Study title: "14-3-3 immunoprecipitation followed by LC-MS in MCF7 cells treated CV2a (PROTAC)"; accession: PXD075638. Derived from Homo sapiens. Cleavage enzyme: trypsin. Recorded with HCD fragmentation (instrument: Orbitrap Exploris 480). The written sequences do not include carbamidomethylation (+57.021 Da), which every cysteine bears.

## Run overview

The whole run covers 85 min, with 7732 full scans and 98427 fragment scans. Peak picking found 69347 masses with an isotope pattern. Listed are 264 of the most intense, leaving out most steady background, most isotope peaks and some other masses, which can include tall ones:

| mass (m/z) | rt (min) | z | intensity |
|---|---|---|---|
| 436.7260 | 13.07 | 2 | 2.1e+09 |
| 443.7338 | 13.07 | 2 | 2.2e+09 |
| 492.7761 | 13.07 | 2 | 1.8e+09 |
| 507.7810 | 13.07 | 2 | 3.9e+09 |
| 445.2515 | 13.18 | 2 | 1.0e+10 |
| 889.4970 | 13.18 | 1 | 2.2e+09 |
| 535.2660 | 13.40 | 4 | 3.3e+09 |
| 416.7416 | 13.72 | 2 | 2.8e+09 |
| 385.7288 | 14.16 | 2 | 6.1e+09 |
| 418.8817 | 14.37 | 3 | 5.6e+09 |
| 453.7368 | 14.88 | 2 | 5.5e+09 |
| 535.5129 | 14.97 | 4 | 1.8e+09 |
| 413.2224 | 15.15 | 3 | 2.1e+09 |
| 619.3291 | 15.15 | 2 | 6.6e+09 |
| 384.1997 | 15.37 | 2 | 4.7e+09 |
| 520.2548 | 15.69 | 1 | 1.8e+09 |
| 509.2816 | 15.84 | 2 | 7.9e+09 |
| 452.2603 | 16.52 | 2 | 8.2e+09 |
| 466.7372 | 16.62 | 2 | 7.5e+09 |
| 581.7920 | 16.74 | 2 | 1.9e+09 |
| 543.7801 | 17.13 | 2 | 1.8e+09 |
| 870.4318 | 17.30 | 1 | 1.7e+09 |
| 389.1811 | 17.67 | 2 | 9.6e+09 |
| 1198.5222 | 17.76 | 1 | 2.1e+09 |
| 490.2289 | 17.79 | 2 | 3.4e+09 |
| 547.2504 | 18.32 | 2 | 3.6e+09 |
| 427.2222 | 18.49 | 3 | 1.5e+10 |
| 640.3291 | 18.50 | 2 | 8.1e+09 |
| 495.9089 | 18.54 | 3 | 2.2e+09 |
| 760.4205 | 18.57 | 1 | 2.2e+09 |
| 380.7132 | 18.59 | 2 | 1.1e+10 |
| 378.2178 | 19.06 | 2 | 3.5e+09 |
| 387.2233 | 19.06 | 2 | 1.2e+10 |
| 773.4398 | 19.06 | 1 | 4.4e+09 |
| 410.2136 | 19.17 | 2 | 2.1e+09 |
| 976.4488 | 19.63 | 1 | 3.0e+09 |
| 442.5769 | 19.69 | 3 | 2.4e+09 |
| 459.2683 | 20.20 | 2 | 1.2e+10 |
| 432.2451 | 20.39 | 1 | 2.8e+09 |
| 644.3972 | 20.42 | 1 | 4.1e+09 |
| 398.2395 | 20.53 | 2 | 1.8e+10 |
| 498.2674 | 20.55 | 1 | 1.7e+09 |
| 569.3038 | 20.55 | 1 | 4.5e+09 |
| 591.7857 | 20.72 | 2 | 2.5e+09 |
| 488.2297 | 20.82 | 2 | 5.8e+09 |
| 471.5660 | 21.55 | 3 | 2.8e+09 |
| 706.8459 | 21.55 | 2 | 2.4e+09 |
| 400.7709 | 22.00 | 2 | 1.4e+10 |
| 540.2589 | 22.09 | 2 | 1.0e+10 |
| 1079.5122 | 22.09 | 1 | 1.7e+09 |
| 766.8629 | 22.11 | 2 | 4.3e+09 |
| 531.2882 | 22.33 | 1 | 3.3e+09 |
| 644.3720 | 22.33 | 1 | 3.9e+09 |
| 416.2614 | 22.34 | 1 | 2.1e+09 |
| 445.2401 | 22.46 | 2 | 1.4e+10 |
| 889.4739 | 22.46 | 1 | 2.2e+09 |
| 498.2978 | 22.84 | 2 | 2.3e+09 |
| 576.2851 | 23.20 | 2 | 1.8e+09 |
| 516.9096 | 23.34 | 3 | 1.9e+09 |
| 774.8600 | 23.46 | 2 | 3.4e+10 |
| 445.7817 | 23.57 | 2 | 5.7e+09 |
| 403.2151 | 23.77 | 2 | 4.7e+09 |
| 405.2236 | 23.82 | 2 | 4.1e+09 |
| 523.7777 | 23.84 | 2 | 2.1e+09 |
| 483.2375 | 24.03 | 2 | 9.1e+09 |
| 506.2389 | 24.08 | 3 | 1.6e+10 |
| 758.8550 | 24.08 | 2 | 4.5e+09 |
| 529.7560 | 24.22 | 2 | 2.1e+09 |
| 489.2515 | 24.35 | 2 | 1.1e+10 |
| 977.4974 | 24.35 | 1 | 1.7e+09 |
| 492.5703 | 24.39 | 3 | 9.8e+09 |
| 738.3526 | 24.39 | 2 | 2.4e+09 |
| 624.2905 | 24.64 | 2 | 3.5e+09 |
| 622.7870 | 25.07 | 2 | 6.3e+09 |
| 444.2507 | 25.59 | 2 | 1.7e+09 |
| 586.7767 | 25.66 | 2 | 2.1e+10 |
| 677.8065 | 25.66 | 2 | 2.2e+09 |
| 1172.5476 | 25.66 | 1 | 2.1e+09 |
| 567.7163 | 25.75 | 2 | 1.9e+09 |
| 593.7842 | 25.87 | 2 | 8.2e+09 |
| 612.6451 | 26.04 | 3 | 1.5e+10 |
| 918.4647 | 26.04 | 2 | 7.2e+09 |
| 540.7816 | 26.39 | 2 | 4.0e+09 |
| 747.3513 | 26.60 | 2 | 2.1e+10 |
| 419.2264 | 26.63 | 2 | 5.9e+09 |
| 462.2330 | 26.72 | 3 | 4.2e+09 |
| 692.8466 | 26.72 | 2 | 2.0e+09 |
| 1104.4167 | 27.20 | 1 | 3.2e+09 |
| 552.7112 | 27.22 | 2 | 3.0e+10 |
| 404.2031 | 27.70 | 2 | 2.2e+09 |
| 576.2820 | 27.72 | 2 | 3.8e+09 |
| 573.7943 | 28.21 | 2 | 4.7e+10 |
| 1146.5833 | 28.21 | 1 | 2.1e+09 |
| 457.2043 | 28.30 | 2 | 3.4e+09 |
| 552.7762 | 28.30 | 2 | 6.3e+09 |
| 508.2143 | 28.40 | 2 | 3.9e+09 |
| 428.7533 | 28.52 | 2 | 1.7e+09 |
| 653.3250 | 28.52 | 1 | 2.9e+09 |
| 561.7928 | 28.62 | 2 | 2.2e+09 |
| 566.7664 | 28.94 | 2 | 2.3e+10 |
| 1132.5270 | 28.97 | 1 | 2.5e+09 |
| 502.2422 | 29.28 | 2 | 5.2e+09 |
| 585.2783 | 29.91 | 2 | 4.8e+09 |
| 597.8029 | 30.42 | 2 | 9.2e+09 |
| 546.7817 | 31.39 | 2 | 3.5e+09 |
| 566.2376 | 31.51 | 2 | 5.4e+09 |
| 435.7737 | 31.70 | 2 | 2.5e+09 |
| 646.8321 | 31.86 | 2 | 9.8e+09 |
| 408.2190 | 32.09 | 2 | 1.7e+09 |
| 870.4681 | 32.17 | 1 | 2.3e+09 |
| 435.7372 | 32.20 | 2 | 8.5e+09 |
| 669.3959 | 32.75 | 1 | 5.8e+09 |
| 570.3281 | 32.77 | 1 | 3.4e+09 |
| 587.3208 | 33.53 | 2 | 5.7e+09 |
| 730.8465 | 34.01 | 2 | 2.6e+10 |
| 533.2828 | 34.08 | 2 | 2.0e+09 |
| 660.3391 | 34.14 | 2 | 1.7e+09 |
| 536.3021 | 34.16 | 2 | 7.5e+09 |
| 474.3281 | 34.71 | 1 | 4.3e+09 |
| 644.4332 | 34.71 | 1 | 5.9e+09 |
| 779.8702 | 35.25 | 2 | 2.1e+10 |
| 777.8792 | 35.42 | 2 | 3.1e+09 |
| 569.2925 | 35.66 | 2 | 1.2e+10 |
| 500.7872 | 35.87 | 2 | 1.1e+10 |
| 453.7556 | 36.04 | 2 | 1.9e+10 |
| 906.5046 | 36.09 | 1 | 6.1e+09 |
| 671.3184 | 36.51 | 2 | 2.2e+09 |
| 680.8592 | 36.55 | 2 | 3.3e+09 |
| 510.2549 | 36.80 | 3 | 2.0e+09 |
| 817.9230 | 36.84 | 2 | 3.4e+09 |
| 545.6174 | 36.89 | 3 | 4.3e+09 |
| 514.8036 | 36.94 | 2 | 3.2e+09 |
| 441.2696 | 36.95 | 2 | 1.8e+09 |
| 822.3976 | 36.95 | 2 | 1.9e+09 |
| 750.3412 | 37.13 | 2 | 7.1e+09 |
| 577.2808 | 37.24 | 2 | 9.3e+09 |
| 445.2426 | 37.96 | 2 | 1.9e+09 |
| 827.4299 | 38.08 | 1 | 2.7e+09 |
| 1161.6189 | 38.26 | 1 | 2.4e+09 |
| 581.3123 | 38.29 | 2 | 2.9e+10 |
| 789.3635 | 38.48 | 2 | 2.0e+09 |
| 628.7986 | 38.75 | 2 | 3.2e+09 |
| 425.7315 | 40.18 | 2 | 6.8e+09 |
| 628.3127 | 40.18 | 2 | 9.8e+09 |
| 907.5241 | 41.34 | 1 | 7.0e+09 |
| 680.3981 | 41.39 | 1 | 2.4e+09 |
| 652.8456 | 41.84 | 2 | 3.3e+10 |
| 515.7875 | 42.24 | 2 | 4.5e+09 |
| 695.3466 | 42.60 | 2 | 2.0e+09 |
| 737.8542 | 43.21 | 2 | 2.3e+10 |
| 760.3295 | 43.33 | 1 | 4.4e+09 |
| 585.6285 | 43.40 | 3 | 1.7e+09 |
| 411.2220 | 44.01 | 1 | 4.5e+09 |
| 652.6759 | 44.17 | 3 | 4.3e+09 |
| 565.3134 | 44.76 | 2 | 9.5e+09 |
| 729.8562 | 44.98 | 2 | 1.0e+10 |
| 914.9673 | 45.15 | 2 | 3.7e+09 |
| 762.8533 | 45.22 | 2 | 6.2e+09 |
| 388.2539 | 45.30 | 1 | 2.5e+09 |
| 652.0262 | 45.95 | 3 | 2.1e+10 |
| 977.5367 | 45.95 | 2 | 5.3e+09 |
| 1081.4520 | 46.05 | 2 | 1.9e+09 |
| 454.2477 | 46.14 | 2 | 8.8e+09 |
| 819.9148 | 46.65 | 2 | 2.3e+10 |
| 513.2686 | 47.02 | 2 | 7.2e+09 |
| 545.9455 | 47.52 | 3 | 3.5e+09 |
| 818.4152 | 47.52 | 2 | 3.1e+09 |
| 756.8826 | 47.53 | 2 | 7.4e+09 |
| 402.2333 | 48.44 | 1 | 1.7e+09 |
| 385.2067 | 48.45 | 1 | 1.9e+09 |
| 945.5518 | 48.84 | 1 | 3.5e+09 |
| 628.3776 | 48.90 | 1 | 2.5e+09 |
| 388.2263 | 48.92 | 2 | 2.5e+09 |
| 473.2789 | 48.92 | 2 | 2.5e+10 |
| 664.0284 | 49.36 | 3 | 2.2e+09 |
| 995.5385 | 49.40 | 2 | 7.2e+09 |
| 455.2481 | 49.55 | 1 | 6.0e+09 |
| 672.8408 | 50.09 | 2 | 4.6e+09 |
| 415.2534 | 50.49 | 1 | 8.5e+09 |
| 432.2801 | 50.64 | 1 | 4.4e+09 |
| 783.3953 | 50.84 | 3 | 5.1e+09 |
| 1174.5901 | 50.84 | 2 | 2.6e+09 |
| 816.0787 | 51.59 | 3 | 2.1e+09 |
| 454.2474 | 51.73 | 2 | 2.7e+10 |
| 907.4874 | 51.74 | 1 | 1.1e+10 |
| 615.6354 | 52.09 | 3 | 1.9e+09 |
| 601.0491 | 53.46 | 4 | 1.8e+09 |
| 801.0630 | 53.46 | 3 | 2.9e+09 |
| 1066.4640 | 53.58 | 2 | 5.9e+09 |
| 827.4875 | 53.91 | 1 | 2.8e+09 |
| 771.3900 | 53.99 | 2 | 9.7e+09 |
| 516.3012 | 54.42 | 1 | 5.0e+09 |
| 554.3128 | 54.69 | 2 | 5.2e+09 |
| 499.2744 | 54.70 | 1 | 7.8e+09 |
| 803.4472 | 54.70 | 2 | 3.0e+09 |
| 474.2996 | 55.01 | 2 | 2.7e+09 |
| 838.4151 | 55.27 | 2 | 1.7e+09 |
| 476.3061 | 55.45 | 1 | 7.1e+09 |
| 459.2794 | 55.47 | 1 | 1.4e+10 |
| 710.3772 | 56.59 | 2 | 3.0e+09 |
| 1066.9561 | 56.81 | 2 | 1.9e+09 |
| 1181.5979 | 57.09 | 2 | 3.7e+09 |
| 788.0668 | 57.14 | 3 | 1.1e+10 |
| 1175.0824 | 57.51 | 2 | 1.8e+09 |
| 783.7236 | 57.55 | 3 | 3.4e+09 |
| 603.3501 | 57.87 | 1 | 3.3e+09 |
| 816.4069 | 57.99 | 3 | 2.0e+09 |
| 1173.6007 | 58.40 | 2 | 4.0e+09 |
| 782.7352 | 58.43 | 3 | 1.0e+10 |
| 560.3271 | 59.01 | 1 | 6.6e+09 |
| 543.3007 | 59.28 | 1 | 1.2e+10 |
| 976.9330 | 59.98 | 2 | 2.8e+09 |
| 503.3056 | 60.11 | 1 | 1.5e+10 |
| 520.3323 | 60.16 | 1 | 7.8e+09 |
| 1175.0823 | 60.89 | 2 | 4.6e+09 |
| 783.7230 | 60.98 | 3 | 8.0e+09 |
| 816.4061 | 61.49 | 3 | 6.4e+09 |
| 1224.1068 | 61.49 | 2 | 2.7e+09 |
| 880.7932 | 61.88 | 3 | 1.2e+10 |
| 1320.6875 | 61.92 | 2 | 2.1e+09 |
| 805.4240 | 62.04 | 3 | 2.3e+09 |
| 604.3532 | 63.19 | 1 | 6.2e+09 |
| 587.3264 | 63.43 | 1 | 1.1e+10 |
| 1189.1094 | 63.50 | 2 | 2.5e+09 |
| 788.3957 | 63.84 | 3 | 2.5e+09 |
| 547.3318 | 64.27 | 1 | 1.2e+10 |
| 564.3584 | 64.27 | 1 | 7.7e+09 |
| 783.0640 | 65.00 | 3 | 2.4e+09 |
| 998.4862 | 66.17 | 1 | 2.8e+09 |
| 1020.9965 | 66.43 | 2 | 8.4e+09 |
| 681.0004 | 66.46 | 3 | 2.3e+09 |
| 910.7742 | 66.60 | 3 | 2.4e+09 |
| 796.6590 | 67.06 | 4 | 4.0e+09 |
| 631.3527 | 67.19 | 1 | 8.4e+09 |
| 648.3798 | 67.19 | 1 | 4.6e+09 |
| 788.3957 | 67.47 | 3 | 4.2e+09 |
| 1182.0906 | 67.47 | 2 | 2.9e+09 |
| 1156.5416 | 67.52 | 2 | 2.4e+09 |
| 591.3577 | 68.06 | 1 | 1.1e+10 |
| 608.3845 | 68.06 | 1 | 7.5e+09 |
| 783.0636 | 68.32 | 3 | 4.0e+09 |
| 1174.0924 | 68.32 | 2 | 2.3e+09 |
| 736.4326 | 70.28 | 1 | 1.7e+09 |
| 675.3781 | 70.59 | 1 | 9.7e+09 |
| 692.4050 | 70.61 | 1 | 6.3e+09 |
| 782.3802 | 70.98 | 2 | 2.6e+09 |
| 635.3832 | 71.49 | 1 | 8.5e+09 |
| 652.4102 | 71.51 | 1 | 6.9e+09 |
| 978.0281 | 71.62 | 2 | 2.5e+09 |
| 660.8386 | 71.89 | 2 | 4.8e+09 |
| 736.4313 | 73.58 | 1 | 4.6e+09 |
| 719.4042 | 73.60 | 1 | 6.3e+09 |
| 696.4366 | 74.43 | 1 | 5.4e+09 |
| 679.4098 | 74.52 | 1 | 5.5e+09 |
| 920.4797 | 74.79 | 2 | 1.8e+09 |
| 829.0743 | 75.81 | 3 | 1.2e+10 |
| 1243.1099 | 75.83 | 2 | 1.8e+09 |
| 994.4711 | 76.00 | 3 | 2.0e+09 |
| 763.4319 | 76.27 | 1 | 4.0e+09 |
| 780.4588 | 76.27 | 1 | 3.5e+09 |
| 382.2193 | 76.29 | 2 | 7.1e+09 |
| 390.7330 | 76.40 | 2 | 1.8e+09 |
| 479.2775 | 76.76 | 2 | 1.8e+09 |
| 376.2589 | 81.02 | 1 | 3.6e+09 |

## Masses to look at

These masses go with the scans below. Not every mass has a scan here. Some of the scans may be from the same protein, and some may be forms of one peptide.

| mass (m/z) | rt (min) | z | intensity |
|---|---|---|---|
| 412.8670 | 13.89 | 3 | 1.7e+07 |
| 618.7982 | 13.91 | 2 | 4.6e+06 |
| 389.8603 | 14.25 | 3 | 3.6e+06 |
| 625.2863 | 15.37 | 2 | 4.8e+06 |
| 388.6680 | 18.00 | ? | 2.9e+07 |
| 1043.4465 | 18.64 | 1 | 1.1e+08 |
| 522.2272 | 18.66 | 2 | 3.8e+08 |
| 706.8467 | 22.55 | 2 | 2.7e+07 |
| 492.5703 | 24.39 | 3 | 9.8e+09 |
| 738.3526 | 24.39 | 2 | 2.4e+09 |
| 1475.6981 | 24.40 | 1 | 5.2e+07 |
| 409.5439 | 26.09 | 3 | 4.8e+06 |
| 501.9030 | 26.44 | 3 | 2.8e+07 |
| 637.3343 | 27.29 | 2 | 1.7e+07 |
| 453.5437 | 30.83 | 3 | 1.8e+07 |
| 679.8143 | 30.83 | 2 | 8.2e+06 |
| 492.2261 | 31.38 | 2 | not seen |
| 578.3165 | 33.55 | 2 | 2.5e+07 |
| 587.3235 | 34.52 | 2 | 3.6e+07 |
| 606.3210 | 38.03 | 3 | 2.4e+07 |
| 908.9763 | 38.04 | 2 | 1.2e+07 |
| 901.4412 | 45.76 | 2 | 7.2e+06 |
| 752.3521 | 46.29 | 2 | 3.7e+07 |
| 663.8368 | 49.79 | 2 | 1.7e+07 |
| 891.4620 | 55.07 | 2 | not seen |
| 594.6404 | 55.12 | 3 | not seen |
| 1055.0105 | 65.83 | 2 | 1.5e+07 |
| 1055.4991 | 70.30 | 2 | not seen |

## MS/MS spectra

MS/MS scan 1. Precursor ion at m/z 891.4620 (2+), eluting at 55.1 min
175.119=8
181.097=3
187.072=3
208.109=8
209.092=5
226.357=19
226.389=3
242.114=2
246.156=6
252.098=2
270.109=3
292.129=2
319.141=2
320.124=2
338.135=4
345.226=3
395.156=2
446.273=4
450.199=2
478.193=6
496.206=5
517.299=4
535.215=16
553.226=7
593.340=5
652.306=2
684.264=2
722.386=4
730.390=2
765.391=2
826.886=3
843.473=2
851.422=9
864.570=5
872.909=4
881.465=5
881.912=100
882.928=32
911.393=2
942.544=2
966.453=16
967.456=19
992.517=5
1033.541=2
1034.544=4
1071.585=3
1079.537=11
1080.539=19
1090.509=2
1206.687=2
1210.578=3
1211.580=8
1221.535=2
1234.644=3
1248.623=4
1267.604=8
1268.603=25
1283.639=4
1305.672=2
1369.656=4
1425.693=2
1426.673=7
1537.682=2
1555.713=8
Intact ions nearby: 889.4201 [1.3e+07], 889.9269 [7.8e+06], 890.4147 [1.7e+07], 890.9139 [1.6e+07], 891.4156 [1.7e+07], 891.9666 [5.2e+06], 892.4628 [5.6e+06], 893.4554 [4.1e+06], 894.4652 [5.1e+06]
Leading candidate: EISFAYEVLSNPEKR, probability 0.90
Source protein: DnaJ homolog subfamily A member 2 (DNAJA2, O60884)
Fragment annotation:
175.119	y1
730.390	y6
843.473	y7
942.544	y8
1071.585	y9
1234.644	y10
Probable co-eluting peptide: QPEGTGMIDEEFTVAR, charge 2, m/z 890.41; its peaks: y2 246.156, y3 345.226, y4 446.273, y5 593.340, y6 722.386, y8 966.453, y9 1079.537, y10 1210.578, y11 1267.604

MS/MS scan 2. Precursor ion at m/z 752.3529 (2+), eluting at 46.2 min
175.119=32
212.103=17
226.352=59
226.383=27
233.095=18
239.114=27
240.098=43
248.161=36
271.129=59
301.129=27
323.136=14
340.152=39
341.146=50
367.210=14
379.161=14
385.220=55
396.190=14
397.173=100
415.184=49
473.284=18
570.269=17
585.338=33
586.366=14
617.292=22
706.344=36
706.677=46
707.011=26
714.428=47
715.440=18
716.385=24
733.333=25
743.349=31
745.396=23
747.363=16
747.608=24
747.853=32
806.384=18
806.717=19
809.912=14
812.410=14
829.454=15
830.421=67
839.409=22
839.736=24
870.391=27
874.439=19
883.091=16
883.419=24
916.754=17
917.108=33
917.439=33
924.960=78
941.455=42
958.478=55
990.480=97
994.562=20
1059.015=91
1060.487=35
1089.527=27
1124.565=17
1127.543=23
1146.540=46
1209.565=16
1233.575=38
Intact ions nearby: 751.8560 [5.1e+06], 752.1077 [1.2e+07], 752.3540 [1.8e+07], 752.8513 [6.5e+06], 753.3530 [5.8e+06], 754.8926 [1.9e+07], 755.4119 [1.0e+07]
Leading candidate: [Formyl]-LESGMQNMSIHTK, probability 0.90
Source protein: Keratin, type II cytoskeletal 8 (KRT8, P05787) (or a close relative)
Fragment annotation:
248.161	y2
385.220	y3
585.338	y5
716.385	y6
830.421	y7
958.478	y8
1089.527	y9
1146.540	y10
1233.575	y11
617.292	y11++
271.129	b2
415.184	b4
367.210	y3-H2O
812.410	y7-H2O
941.455	y8-NH3
340.152	b3-H2O
397.173	b4-H2O
743.349	prec-H2O++

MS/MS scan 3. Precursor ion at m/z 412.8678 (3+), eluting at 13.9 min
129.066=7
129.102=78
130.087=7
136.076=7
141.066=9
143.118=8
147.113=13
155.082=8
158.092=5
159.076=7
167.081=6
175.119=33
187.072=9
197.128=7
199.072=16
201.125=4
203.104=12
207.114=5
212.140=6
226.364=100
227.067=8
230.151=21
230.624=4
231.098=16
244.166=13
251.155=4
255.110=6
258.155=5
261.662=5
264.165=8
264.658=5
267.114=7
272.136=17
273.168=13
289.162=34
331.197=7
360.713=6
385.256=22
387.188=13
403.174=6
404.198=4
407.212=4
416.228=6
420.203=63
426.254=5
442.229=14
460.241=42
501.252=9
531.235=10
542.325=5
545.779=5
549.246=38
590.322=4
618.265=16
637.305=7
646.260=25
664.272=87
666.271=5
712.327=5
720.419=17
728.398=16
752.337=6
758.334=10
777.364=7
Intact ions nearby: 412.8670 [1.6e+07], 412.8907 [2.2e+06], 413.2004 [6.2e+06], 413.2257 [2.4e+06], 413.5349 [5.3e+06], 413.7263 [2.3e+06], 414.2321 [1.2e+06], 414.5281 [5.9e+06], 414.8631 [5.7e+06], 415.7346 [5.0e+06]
Leading candidate: TKTEIS[Formyl]EMNR, probability 0.90
Source protein: Keratin, type II cytoskeletal 8 (KRT8, P05787) (or a close relative)
Fragment annotation:
175.119	y1
289.162	y2
420.203	y3
549.246	y4
664.272	y5
777.364	y6
230.151	b2
331.197	b3
460.241	b4
230.624	b4++
158.092	y1-NH3
272.136	y2-NH3
403.174	y3-NH3
531.235	y4-H2O
646.260	y5-H2O
212.140	b2-H2O
442.229	b4-H2O
203.104	internal-TE-CO
231.098	internal-TE

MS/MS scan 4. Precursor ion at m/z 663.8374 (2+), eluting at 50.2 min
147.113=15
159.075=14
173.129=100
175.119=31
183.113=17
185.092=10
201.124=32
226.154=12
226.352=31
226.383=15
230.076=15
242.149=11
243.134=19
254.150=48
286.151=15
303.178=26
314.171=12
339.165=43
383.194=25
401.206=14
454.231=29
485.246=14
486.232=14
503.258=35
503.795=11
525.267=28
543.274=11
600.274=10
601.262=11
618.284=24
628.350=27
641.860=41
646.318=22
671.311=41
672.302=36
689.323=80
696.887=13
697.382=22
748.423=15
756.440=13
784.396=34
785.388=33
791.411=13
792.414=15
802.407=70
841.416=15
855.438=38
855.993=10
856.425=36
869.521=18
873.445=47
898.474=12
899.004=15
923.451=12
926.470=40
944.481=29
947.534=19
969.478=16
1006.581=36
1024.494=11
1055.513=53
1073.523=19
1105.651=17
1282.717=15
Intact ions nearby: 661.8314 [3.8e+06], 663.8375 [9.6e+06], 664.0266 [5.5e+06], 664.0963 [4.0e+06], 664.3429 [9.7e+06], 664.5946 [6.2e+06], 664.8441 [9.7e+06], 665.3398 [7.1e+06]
Leading candidate: ASLE[Dehydrated]AAIADAEQR, probability 0.35; AS[Dehydrated]LEAAIADAEQR, probability 0.25
Source protein: Keratin, type II cytoskeletal 8 (KRT8, P05787) (or a close relative), if the peptide is right
Fragment annotation (top candidate):
175.119	y1
303.178	y2
503.258	y4
618.284	y5
689.323	y6
802.407	y7
873.445	y8
944.481	y9
1055.513	y10
159.075	b2
383.194	b4
454.231	b5
525.267	b6
1024.494	b11
286.151	y2-NH3
485.246	y4-H2O
486.232	y4-NH3
600.274	y5-H2O
601.262	y5-NH3
671.311	y6-H2O
672.302	y6-NH3
784.396	y7-H2O
855.438	y8-H2O
856.425	y8-NH3
926.470	y9-H2O
254.150	b3-H2O
173.129	internal-SL-CO
183.113	internal-SL-H2O
201.124	internal-SL

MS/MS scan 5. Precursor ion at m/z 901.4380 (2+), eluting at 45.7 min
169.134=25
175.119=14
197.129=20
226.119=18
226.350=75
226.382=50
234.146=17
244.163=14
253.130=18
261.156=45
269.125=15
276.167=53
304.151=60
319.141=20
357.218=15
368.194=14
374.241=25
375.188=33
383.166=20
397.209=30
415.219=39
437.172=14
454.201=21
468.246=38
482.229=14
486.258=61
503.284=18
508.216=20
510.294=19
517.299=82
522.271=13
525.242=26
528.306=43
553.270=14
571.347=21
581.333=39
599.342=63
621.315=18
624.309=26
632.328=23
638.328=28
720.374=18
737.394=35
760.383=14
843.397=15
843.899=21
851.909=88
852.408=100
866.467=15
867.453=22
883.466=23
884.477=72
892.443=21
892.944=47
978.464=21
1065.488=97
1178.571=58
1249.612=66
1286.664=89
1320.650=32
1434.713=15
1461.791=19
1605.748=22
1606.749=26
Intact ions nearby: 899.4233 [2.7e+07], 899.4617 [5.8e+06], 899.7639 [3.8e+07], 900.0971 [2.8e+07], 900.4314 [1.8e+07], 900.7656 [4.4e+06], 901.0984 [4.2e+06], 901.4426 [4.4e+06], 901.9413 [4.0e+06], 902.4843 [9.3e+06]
Leading candidate: VPGNNAAISSMQEELNK, probability 0.99
Source protein: Rho GTPase-activating protein 21 (ARHGAP21, Q5T5U3)
Fragment annotation:
261.156	y2
374.241	y3
503.284	y4
632.328	y5
760.383	y6
978.464	y8
1065.488	y9
1178.571	y10
1249.612	y11
1320.650	y12
1605.748	y15
851.909	y16++
197.129	b2
368.194	b4
553.270	b6
624.309	b7
737.394	b8
357.218	y3-NH3
486.258	y4-NH3
843.397	y16-NH3++
720.374	b8-NH3
169.134	a2
892.443	prec-H2O++
269.125	internal-PGN
383.166	internal-PGNN
525.242	internal-PGNNAA
843.899	y16-NH3++ isotope
852.408	y16++ isotope
1606.749	y15 isotope

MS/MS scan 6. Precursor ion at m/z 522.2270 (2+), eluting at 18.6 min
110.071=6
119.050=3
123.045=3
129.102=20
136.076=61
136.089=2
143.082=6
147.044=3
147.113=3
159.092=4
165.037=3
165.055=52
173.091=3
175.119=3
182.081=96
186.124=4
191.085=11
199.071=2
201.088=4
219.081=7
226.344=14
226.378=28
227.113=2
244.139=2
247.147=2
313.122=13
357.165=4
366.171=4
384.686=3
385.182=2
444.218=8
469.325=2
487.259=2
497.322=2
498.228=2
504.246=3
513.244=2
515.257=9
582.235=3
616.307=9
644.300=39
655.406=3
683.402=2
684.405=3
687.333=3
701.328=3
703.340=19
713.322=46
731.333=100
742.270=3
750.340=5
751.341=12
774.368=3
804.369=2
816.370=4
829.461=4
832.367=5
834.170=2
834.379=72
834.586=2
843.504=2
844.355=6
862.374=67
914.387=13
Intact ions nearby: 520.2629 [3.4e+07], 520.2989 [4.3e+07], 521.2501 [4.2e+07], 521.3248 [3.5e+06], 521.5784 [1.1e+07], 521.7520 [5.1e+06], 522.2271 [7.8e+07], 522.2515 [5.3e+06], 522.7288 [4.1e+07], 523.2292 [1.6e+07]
Leading candidate: SRAEAESMY, probability 0.99
Source protein: Keratin, type II cytoskeletal 8 (KRT8, P05787) (or a close relative)
Fragment annotation:
182.081	y1
313.122	y2
244.139	b2
444.218	b4
515.257	b5
644.300	b6
731.333	b7
366.171	b7++
862.374	b8
227.113	b2-NH3
498.228	b5-NH3
713.322	b7-H2O
357.165	b7-H2O++
844.355	b8-H2O
487.259	a5
616.307	a6
703.340	a7
834.379	a8
173.091	internal-AE-CO
191.085	internal-SM-CO
201.088	internal-AE
219.081	internal-SM
136.076	immonium Y

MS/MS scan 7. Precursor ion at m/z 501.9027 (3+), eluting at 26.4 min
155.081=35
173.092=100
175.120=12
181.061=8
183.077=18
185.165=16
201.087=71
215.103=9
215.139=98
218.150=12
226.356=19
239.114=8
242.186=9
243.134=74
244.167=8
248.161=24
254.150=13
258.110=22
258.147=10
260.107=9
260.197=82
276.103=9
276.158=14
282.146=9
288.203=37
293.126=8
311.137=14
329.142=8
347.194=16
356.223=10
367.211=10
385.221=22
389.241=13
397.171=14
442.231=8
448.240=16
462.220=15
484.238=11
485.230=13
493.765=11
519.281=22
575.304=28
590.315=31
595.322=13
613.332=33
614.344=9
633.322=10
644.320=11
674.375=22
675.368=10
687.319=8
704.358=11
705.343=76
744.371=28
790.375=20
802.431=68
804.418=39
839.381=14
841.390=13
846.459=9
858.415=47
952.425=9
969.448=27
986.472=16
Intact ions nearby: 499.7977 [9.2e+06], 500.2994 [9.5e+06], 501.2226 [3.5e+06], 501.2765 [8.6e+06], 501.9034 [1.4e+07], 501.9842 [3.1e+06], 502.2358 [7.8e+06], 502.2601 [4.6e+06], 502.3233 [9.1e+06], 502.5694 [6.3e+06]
Leading candidate: LESGMQNMS[Formyl]IHTK, probability 0.90
Source protein: Keratin, type II cytoskeletal 8 (KRT8, P05787) (or a close relative)
Fragment annotation:
248.161	y2
385.221	y3
613.332	y5
744.371	y6
858.415	y7
986.472	y8
243.134	b2
367.211	y3-H2O
595.322	y5-H2O
841.390	y7-NH3
969.448	y8-NH3
485.230	y8-NH3++
215.139	a2
276.103	internal-SGM

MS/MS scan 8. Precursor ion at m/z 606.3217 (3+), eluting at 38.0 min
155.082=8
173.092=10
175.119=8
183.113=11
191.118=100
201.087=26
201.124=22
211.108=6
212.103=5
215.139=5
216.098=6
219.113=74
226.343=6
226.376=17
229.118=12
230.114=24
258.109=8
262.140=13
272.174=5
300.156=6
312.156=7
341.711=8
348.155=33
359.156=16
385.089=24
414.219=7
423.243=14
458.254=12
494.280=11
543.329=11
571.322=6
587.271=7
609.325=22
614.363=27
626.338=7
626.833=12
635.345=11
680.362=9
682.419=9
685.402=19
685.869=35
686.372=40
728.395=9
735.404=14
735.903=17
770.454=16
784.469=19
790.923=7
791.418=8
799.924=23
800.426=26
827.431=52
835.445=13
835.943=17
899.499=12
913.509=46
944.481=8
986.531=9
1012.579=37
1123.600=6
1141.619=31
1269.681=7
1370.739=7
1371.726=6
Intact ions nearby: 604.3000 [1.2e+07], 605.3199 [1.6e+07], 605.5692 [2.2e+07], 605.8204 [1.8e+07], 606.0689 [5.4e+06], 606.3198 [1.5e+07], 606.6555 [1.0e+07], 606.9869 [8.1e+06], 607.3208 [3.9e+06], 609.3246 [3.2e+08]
Leading candidate: FAEVTQEVEVARPVDK, probability 0.99
Source protein: Kinesin-like protein KIF23 (KIF23, Q02241)
Fragment annotation:
262.140	y2
614.363	y5
685.402	y6
784.469	y7
913.509	y8
1012.579	y9
1141.619	y10
571.322	y10++
1269.681	y11
635.345	y11++
1370.739	y12
685.869	y12++
735.404	y13++
799.924	y14++
835.445	y15++
219.113	b2
348.155	b3
1123.600	y10-H2O
626.338	y11-H2O++
626.833	y11-NH3++
790.923	y14-H2O++
791.418	y14-NH3++
191.118	a2
173.092	internal-AE-CO
183.113	internal-VT-H2O
201.087	internal-AE
201.124	internal-VT
211.108	internal-EV-H2O
212.103	internal-TQ-H2O
229.118	internal-EV
230.114	internal-TQ
258.109	internal-QE
300.156	internal-AEV
312.156	internal-PVD
359.156	internal-TQE
686.372	y12++ isotope
735.903	y13++ isotope
800.426	y14++ isotope
835.943	y15++ isotope

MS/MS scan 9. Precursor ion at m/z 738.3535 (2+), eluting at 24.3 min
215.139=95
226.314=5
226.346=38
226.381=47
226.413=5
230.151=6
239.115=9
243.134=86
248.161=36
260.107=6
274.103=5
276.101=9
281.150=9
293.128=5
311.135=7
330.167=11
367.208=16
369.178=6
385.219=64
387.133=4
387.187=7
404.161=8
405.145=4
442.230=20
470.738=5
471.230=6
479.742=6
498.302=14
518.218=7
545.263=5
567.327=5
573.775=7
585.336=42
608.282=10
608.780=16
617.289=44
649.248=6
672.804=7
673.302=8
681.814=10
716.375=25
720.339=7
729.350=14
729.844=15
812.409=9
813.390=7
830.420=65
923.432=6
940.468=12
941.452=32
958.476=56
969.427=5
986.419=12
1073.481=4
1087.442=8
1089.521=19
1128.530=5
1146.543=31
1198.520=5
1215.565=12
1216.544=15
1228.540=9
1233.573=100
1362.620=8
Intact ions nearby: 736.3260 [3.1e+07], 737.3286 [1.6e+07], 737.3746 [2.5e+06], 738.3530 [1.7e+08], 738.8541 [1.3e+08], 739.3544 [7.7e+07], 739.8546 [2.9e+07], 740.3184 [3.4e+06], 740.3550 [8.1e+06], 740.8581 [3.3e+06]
Against scan 7, this peptide measures about 27.99 Da lighter. Recurring here: that scan's b2, y2 and y3. Moved by the same mass: that scan's y5 to 585.336, y6 to 716.375, y7 to 830.420, y8 to 958.476.
Leading candidate: LESGMQNMSIHTK, probability 0.99
Source protein: Keratin, type II cytoskeletal 8 (KRT8, P05787) (or a close relative)
Fragment annotation:
248.161	y2
385.219	y3
498.302	y4
585.336	y5
716.375	y6
830.420	y7
958.476	y8
479.742	y8++
1089.521	y9
545.263	y9++
1146.543	y10
573.775	y10++
1233.573	y11
617.289	y11++
1362.620	y12
681.814	y12++
243.134	b2
330.167	b3
387.187	b4
1228.540	b11
230.151	y2-H2O
367.208	y3-H2O
567.327	y5-H2O
812.409	y7-H2O
813.390	y7-NH3
940.468	y8-H2O
941.452	y8-NH3
470.738	y8-H2O++
471.230	y8-NH3++
1128.530	y10-H2O
1215.565	y11-H2O
1216.544	y11-NH3
608.282	y11-H2O++
608.780	y11-NH3++
672.804	y12-H2O++
673.302	y12-NH3++
369.178	b4-H2O
1073.481	b10-H2O
215.139	a2
729.350	prec-H2O++
729.844	prec-NH3++
239.115	internal-HT
260.107	internal-MQ
274.103	internal-ESG
276.101	internal-SGM
404.161	internal-SGMQ
405.145	internal-ESGM

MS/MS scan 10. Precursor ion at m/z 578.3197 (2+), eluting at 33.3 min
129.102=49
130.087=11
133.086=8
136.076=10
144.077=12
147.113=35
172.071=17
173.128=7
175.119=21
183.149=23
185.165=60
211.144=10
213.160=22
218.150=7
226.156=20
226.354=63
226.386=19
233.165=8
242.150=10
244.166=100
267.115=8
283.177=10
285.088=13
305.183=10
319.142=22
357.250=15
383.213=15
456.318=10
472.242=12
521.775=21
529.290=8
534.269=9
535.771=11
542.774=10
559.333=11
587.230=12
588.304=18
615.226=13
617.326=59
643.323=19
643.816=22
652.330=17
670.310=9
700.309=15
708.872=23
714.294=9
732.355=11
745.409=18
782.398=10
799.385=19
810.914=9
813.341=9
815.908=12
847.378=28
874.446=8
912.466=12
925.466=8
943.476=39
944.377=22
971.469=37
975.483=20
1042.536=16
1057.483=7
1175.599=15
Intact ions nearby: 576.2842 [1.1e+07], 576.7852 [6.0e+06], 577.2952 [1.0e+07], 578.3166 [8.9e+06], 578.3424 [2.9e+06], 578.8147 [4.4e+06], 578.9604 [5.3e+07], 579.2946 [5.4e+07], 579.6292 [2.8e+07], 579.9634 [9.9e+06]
Leading candidate: LVS[Dehydrated]ESSDVLPK, probability 0.85
Source protein: Keratin, type II cytoskeletal 8 (KRT8, P05787) (or a close relative)
Fragment annotation:
147.113	y1
244.166	y2
357.250	y3
456.318	y4
745.409	y7
874.446	y8
943.476	y9
472.242	y9++
1042.536	y10
521.775	y10++
213.160	b2
700.309	b7
799.385	b8
912.466	b9
129.102	y1-H2O
130.087	y1-NH3
226.156	y2-H2O
925.466	y9-H2O
185.165	a2

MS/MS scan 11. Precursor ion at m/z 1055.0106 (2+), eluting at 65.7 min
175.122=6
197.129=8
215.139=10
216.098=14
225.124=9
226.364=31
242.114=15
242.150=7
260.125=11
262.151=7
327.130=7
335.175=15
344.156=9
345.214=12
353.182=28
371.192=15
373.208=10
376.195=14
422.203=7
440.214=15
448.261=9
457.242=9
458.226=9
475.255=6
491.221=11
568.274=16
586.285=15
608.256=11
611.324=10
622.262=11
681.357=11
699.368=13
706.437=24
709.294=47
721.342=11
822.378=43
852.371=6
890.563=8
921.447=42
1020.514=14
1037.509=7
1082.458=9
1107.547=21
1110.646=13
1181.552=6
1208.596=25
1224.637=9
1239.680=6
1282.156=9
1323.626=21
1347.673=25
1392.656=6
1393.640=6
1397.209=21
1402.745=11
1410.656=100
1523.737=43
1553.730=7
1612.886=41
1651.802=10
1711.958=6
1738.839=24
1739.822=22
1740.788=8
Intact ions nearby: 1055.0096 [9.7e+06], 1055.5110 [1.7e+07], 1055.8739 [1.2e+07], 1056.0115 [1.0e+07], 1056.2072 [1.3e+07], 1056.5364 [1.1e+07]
Leading candidate: ELQSQISDTSVVLSMDNSR, probability 0.99
Source protein: Keratin, type II cytoskeletal 8 (KRT8, P05787) (or a close relative)
Fragment annotation:
262.151	y2
376.195	y3
491.221	y4
622.262	y5
709.294	y6
822.378	y7
921.447	y8
1020.514	y9
1107.547	y10
1208.596	y11
1323.626	y12
1410.656	y13
1523.737	y14
1651.802	y15
1738.839	y16
371.192	b3
458.226	b4
586.285	b5
699.368	b6
1392.656	y13-H2O
1393.640	y13-NH3
225.124	b2-H2O
353.182	b3-H2O
440.214	b4-H2O
568.274	b5-H2O
681.357	b6-H2O
215.139	a2
216.098	internal-QS
242.150	internal-LQ
344.156	internal-QSQ
457.242	internal-LQSQ

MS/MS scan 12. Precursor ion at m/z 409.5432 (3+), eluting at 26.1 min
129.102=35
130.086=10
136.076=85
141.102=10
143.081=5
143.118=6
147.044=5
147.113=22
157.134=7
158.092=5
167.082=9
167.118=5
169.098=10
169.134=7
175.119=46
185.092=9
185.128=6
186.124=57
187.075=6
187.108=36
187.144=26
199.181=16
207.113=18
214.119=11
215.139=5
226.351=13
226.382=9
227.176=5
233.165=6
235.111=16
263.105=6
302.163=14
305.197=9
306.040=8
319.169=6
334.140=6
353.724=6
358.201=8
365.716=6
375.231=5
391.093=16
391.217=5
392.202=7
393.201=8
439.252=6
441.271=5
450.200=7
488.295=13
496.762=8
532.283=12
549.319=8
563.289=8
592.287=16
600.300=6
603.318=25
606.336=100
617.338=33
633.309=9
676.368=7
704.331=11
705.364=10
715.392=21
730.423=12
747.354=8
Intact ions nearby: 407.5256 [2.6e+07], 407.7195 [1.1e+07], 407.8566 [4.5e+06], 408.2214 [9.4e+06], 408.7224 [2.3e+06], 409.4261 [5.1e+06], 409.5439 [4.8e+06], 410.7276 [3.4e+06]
Leading candidate: YADFIEANRK, probability 0.99
Source protein: Rho GTPase-activating protein 21 (ARHGAP21, Q5T5U3)
Fragment annotation:
147.113	y1
488.295	y4
617.338	y5
730.423	y6
365.716	y6++
439.252	y7++
496.762	y8++
532.283	y9++
235.111	b2
129.102	y1-H2O
130.086	y1-NH3
592.287	b5-H2O
207.113	a2
334.140	internal-ADF
136.076	immonium Y

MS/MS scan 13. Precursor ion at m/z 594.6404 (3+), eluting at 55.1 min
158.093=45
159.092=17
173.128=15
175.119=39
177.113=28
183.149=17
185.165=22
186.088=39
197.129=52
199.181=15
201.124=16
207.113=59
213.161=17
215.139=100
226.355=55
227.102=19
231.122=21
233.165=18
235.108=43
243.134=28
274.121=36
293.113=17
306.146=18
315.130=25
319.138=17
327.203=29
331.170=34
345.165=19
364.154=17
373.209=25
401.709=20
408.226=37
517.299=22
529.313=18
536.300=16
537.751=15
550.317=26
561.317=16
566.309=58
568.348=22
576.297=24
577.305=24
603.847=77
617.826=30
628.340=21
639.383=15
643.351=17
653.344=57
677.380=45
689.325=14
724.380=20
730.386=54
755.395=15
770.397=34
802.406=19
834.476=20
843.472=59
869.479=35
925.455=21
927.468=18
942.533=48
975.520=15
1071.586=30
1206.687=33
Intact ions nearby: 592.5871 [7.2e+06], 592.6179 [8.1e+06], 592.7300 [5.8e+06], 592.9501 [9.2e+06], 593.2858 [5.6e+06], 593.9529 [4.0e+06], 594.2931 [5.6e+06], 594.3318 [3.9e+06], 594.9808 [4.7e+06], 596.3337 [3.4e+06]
Same neutral mass as scan 1, at another charge and at about the same time. Recurring here: that scan's y1, y6, y7, y8 and y9.
Leading candidate: EISFAYEVLSNPEKR, probability 0.99
Source protein: DnaJ homolog subfamily A member 2 (DNAJA2, O60884)
Fragment annotation:
175.119	y1
529.313	y4
643.351	y5
730.386	y6
843.472	y7
942.533	y8
1071.586	y9
536.300	y9++
617.826	y10++
653.344	y11++
770.397	y13++
243.134	b2
158.093	y1-NH3
215.139	a2
306.146	internal-SFA
364.154	internal-AYE

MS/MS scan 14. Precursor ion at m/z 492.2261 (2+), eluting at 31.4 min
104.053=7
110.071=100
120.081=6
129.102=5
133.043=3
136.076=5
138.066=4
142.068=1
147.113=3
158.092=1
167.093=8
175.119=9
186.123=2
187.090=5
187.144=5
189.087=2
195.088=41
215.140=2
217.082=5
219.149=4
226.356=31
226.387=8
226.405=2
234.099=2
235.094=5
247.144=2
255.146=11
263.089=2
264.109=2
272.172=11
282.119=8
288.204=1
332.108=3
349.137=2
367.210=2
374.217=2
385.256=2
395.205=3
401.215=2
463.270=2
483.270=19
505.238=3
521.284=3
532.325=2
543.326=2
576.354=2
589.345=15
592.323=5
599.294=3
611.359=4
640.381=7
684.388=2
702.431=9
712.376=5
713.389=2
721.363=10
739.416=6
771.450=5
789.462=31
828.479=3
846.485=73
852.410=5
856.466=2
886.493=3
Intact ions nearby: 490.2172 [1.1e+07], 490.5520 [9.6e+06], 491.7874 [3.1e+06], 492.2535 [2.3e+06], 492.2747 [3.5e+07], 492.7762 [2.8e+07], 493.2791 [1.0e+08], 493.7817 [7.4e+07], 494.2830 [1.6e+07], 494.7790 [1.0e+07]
Leading candidate: MMEAFAQR, probability 0.90
Source protein: Cytohesin-1 (CYTH1, Q15438) (or a close relative)
Fragment annotation:
175.119	y1
374.217	y3
521.284	y4
592.323	y5
721.363	y6
852.410	y7
263.089	b2
158.092	y1-NH3
235.094	a2
104.053	immonium M
120.081	immonium F
Probable co-eluting peptide: HGSLGFLPR, charge 2, m/z 492.27; its peaks: b2 195.088, y2 272.172, b3 282.119, y3 385.256, b4 395.205, y4 532.325, y5 589.345, b6 599.294, y6 702.431, b7 712.376, y7 789.462, y8 846.485

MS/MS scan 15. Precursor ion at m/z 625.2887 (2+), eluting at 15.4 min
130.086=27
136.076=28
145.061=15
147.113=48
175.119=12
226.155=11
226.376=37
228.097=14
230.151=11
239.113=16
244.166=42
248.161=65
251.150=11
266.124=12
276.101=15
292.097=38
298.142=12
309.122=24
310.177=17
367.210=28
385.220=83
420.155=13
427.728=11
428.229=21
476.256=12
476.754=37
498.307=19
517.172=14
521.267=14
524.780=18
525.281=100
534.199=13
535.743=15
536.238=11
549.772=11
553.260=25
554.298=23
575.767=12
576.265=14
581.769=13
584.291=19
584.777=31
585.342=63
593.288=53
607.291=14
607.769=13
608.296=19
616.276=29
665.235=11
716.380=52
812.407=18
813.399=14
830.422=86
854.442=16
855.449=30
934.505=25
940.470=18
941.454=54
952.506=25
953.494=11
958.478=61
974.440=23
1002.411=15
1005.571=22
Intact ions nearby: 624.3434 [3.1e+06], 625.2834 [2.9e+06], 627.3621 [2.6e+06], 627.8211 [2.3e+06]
Relative to scan 9, the neutral mass is about 226.13 Da lighter. Recurring here: that scan's y2, y3, y4, y5, y6, y7 and y8. Shifted by that mass: scan 9's b11 to 1002.411 (b9 here).
Leading candidate: SGM[Oxidation]QNMSIHTK, probability 0.99
Source protein: Keratin, type II cytoskeletal 8 (KRT8, P05787) (or a close relative)
Fragment annotation:
147.113	y1
248.161	y2
385.220	y3
498.307	y4
585.342	y5
716.380	y6
830.422	y7
958.478	y8
553.260	y9++
581.769	y10++
145.061	b2
292.097	b3
420.155	b4
534.199	b5
665.235	b6
1002.411	b9
130.086	y1-NH3
230.151	y2-H2O
367.210	y3-H2O
812.407	y7-H2O
813.399	y7-NH3
940.470	y8-H2O
941.454	y8-NH3
549.772	y10-CH4SO++
228.097	b3-CH4SO
517.172	b5-NH3
593.288	prec-CH4SO++
616.276	prec-H2O++
239.113	internal-HT
251.150	internal-IH
276.101	internal-M[Oxidation]Q

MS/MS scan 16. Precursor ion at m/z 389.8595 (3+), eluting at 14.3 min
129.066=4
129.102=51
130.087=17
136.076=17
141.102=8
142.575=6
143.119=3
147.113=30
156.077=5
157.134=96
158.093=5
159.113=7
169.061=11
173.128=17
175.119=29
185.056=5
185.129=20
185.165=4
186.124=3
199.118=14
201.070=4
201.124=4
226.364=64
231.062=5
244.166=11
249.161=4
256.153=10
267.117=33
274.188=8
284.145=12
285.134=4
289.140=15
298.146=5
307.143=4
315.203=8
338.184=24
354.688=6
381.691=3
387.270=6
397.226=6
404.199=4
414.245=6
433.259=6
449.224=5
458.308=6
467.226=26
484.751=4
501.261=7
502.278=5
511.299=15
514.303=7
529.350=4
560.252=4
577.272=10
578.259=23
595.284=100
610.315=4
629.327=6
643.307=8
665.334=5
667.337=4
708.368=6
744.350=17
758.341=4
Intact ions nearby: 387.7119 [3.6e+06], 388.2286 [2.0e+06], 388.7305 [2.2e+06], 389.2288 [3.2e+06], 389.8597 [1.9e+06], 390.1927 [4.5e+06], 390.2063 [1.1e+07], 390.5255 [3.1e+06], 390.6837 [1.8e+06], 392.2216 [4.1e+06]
Leading candidate: AAGAEGAEPAAPR, probability 0.70
Source protein: Isoform 2 of NHS-like protein 3 (NHSL3, Q9P206-2), if the peptide is right
Fragment annotation:
175.119	y1
414.245	y4
511.299	y5
256.153	y5++
449.224	y9++
158.093	y1-NH3

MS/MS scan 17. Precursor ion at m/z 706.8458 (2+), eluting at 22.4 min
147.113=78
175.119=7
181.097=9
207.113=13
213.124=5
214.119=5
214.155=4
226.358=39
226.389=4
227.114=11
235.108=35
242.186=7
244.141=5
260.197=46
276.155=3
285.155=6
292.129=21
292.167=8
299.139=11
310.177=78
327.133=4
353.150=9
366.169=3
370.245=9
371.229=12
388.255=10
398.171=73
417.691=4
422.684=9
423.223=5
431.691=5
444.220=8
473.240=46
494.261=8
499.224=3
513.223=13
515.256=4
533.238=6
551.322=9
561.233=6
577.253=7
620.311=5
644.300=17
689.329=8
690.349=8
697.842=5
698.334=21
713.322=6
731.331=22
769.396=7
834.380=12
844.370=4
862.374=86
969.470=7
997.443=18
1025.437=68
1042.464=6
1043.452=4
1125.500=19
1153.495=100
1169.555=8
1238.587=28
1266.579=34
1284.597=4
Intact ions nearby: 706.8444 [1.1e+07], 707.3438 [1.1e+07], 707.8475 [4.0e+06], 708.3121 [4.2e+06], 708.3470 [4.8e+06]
Against scan 6, this peptide measures about 369.24 Da heavier. Recurring here: that scan's b2, b4, b5, b6, b7, b7++ and b8. Moved by the same mass: that scan's y1 to 551.322 (y4 here).
Leading candidate: SRAEAESMYQIK, probability 0.99
Source protein: Keratin, type II cytoskeletal 8 (KRT8, P05787) (or a close relative)
Fragment annotation:
147.113	y1
260.197	y2
388.255	y3
551.322	y4
769.396	y6
969.470	y8
1169.555	y10
244.141	b2
444.220	b4
515.256	b5
644.300	b6
731.331	b7
366.169	b7++
862.374	b8
431.691	b8++
1025.437	b9
513.223	b9++
1153.495	b10
577.253	b10++
1266.579	b11
242.186	y2-H2O
370.245	y3-H2O
371.229	y3-NH3
227.114	b2-NH3
713.322	b7-H2O
844.370	b8-H2O
422.684	b8-H2O++
834.380	a8
997.443	a9
1125.500	a10
1238.587	a11
697.842	prec-H2O++
698.334	prec-NH3++
292.129	internal-YQ

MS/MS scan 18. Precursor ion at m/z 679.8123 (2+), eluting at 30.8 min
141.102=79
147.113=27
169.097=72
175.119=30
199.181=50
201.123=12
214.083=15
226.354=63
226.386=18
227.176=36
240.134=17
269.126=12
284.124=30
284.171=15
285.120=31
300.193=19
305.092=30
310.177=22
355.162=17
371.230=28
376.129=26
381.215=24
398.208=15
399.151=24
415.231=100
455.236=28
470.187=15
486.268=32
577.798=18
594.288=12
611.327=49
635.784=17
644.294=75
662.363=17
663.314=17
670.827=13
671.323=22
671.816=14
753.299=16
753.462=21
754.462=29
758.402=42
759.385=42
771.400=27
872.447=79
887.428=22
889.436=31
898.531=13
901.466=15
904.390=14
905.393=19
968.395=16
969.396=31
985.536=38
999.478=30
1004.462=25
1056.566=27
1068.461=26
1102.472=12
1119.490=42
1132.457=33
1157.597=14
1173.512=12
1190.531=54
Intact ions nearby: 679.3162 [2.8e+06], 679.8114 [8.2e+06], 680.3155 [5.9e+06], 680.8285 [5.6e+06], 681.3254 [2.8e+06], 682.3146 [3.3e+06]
Leading candidate: APADDMFGVGNHK, probability 0.99
Source protein: Rho GTPase-activating protein 21 (ARHGAP21, Q5T5U3)
Fragment annotation:
147.113	y1
284.171	y2
455.236	y4
611.327	y6
758.402	y7
889.436	y8
1004.462	y9
1119.490	y10
1190.531	y11
644.294	y12++
169.097	b2
240.134	b3
355.162	b4
470.187	b5
904.390	b9
1102.472	y10-NH3
635.784	y12-NH3++
141.102	a2
284.124	internal-PAD
399.151	internal-PADD

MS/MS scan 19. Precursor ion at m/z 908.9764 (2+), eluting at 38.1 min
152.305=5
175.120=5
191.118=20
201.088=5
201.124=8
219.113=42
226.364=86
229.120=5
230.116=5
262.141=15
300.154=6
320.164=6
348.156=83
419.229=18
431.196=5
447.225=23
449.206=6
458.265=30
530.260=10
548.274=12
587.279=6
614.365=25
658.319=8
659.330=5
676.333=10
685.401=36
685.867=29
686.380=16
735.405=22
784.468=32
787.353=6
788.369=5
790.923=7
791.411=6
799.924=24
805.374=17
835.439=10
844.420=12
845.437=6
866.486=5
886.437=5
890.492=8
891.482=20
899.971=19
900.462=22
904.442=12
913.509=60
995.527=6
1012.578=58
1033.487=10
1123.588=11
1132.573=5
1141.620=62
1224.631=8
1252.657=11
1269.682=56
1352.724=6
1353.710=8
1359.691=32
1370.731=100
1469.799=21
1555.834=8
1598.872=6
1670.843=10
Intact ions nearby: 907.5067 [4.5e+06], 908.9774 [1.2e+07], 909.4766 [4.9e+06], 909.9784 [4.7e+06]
Same neutral mass as scan 8, in a different charge state and at about the same time. Shared peaks include scan 8's y9, y10, y11, y12, y12++, y13++, y14++ and y15++.
Leading candidate: FAEVTQEVEVARPVDK, probability 0.99
Source protein: Kinesin-like protein KIF23 (KIF23, Q02241)
Fragment annotation:
262.141	y2
458.265	y4
614.365	y5
685.401	y6
784.468	y7
913.509	y8
1012.578	y9
1141.620	y10
1269.682	y11
1370.731	y12
685.867	y12++
1469.799	y13
735.405	y13++
799.924	y14++
835.439	y15++
219.113	b2
348.156	b3
447.225	b4
548.274	b5
676.333	b6
805.374	b7
904.442	b8
1033.487	b9
1359.691	b12
1670.843	b15
1252.657	y11-NH3
1352.724	y12-H2O
1353.710	y12-NH3
790.923	y14-H2O++
791.411	y14-NH3++
530.260	b5-H2O
658.319	b6-H2O
886.437	b8-H2O
191.118	a2
320.164	a3
419.229	a4
899.971	prec-H2O++
900.462	prec-NH3++
201.088	internal-AE
201.124	internal-VT
229.120	internal-EV
230.116	internal-TQ
300.154	internal-AEV

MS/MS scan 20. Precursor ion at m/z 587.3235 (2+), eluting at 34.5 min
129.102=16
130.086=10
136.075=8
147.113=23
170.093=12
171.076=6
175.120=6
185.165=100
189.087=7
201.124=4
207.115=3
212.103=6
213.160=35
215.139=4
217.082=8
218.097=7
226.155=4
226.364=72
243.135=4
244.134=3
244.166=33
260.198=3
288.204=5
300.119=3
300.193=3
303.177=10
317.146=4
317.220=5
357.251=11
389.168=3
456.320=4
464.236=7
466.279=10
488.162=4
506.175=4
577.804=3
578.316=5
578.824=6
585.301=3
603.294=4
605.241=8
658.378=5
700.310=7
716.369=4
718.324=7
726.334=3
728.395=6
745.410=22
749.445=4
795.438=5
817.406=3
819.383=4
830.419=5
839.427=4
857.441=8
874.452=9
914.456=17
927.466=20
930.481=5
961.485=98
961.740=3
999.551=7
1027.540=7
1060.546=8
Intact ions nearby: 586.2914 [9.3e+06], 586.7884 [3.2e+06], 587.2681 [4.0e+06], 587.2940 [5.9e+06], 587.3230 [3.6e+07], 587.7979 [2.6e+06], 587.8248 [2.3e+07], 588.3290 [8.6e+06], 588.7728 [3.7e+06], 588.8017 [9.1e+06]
Against scan 10, the neutral mass is about 18.01 Da heavier. Recurring here: that scan's b2, y1, y2, y3, y4, y7 and y8. Moved by the same mass: scan 10's b7 to 718.324, b8 to 817.406, b9 to 930.481, y9 to 961.485, y10 to 1060.546.
Leading candidate: LVSESSDVLPK, probability 0.99
Source protein: Keratin, type II cytoskeletal 8 (KRT8, P05787) (or a close relative)
Fragment annotation:
147.113	y1
244.166	y2
357.251	y3
456.320	y4
658.378	y6
745.410	y7
874.452	y8
961.485	y9
1060.546	y10
213.160	b2
300.193	b3
603.294	b6
718.324	b7
817.406	b8
930.481	b9
1027.540	b10
129.102	y1-H2O
130.086	y1-NH3
226.155	y2-H2O
700.310	b7-H2O
185.165	a2
578.316	prec-H2O++
189.087	internal-SE-CO
217.082	internal-SE
389.168	internal-SSDV

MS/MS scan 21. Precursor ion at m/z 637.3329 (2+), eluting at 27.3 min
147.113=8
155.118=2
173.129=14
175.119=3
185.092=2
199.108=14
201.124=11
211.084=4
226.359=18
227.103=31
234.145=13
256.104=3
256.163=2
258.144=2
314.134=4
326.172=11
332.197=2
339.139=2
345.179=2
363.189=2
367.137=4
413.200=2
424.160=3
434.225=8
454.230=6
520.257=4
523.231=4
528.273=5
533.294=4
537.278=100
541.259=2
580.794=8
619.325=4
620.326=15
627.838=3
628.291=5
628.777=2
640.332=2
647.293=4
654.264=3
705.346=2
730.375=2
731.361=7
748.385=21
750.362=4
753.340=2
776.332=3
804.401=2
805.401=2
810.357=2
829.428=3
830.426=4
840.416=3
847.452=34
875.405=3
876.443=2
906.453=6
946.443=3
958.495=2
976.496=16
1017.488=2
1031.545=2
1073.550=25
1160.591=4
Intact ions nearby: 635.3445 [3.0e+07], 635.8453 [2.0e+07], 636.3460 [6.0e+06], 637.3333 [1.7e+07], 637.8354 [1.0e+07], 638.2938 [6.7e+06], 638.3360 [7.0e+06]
Leading candidate: LSPEVQSVAESK, probability 0.99
Source protein: Rho GTPase-activating protein 21 (ARHGAP21, Q5T5U3)
Fragment annotation:
147.113	y1
234.145	y2
363.189	y3
434.225	y4
533.294	y5
620.326	y6
748.385	y7
847.452	y8
976.496	y9
1073.550	y10
537.278	y10++
1160.591	y11
580.794	y11++
201.124	b2
345.179	y3-H2O
730.375	y7-H2O
731.361	y7-NH3
830.426	y8-NH3
958.495	y9-H2O
528.273	y10-H2O++
173.129	a2
185.092	internal-SP
199.108	internal-PE-CO
227.103	internal-PE
258.144	internal-SVA
314.134	internal-SPE
326.172	internal-PEV
454.230	internal-PEVQ
541.259	internal-PEVQS
640.332	internal-PEVQSV

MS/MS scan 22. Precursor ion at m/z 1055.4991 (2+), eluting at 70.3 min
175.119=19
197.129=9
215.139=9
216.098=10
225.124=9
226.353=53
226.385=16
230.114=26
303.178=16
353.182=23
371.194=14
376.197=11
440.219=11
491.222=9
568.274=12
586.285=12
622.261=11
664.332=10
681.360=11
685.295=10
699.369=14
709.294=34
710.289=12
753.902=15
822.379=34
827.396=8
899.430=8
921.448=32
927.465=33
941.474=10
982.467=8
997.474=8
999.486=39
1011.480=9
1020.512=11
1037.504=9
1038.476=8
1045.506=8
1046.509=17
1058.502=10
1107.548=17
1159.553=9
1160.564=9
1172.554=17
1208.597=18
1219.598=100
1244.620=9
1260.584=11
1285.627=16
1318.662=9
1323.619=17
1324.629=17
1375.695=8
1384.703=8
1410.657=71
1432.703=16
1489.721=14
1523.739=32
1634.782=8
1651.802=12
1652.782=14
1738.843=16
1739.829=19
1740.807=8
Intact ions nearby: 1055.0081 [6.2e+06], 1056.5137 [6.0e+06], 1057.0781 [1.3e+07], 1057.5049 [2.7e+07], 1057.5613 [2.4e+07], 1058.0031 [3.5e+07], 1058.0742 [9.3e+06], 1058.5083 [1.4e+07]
Leading candidate: ELQSQISDTSVVLSMDNSR selected as M+1, probability 0.90
Source protein: Keratin, type II cytoskeletal 8 (KRT8, P05787) (or a close relative)
Fragment annotation:
175.119	y1
376.197	y3
491.222	y4
622.261	y5
709.294	y6
822.379	y7
921.448	y8
1020.512	y9
1107.548	y10
1208.597	y11
1323.619	y12
1410.657	y13
1523.739	y14
1651.802	y15
1738.843	y16
371.194	b3
586.285	b5
699.369	b6
1634.782	y15-NH3
225.124	b2-H2O
353.182	b3-H2O
440.219	b4-H2O
568.274	b5-H2O
681.360	b6-H2O
215.139	a2
216.098	internal-QS
1324.629	y12 isotope

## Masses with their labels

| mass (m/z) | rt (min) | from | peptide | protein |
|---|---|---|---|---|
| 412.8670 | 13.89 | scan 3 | TKTEIS[Formyl]EMNR | KRT8 (or a close relative) |
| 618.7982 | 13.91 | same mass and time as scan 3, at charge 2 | TKTEIS[Formyl]EMNR | KRT8 (or a close relative) |
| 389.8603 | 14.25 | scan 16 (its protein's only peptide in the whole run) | AAGAEGAEPAAPR (uncertain) | NHSL3, if the peptide is right (rests on one peptide) |
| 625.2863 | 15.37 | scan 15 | SGM[Oxidation]QNMSIHTK | KRT8 (or a close relative) |
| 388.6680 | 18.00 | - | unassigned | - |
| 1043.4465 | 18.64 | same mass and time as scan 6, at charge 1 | SRAEAESMY | KRT8 (or a close relative) |
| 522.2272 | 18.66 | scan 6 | SRAEAESMY | KRT8 (or a close relative) |
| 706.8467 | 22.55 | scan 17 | SRAEAESMYQIK | KRT8 (or a close relative) |
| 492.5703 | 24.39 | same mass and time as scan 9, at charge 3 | LESGMQNMSIHTK | KRT8 (or a close relative) |
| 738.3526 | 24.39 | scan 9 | LESGMQNMSIHTK | KRT8 (or a close relative) |
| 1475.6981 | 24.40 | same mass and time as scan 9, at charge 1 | LESGMQNMSIHTK | KRT8 (or a close relative) |
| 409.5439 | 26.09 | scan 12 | YADFIEANRK | ARHGAP21 |
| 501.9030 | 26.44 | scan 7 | LESGMQNMS[Formyl]IHTK | KRT8 (or a close relative) |
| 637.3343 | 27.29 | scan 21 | LSPEVQSVAESK | ARHGAP21 |
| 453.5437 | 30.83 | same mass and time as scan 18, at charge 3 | APADDMFGVGNHK | ARHGAP21 |
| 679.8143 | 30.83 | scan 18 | APADDMFGVGNHK | ARHGAP21 |
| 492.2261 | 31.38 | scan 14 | MMEAFAQR | CYTH1 (or a close relative) |
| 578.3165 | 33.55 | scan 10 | LVS[Dehydrated]ESSDVLPK | KRT8 (or a close relative) |
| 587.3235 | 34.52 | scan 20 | LVSESSDVLPK | KRT8 (or a close relative) |
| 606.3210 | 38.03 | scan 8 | FAEVTQEVEVARPVDK | KIF23 |
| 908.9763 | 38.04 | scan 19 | FAEVTQEVEVARPVDK | KIF23 |
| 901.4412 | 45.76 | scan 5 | VPGNNAAISSMQEELNK | ARHGAP21 |
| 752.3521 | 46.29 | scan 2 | [Formyl]-LESGMQNMSIHTK | KRT8 (or a close relative) |
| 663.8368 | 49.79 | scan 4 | ASLE[Dehydrated]AAIADAEQR (only a guess) | KRT8 (or a close relative), if the peptide is right |
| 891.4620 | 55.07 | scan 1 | EISFAYEVLSNPEKR | DNAJA2 |
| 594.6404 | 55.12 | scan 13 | EISFAYEVLSNPEKR | DNAJA2 |
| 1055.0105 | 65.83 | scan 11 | ELQSQISDTSVVLSMDNSR | KRT8 (or a close relative) |
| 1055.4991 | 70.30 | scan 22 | ELQSQISDTSVVLSMDNSR selected as M+1 | KRT8 (or a close relative) |

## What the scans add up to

- Scans 2, 3, 6, 7, 9, 10, 11, 15, 17, 20 and 22: 7 peptides of Keratin, type II cytoskeletal 8 (KRT8, P05787). These scans cover residues 234-252, 274-285, 303-312, 402-414 and 473-483 of its 483 residues. 1 of the peptides could also come from a close relative. Scan 4 may belong here too.
- Scans 5, 12, 18 and 21: 4 peptides of Rho GTPase-activating protein 21 (ARHGAP21, Q5T5U3). These scans cover residues 1185-1201, 1240-1249, 1604-1615 and 1775-1787 of its 1958 residues.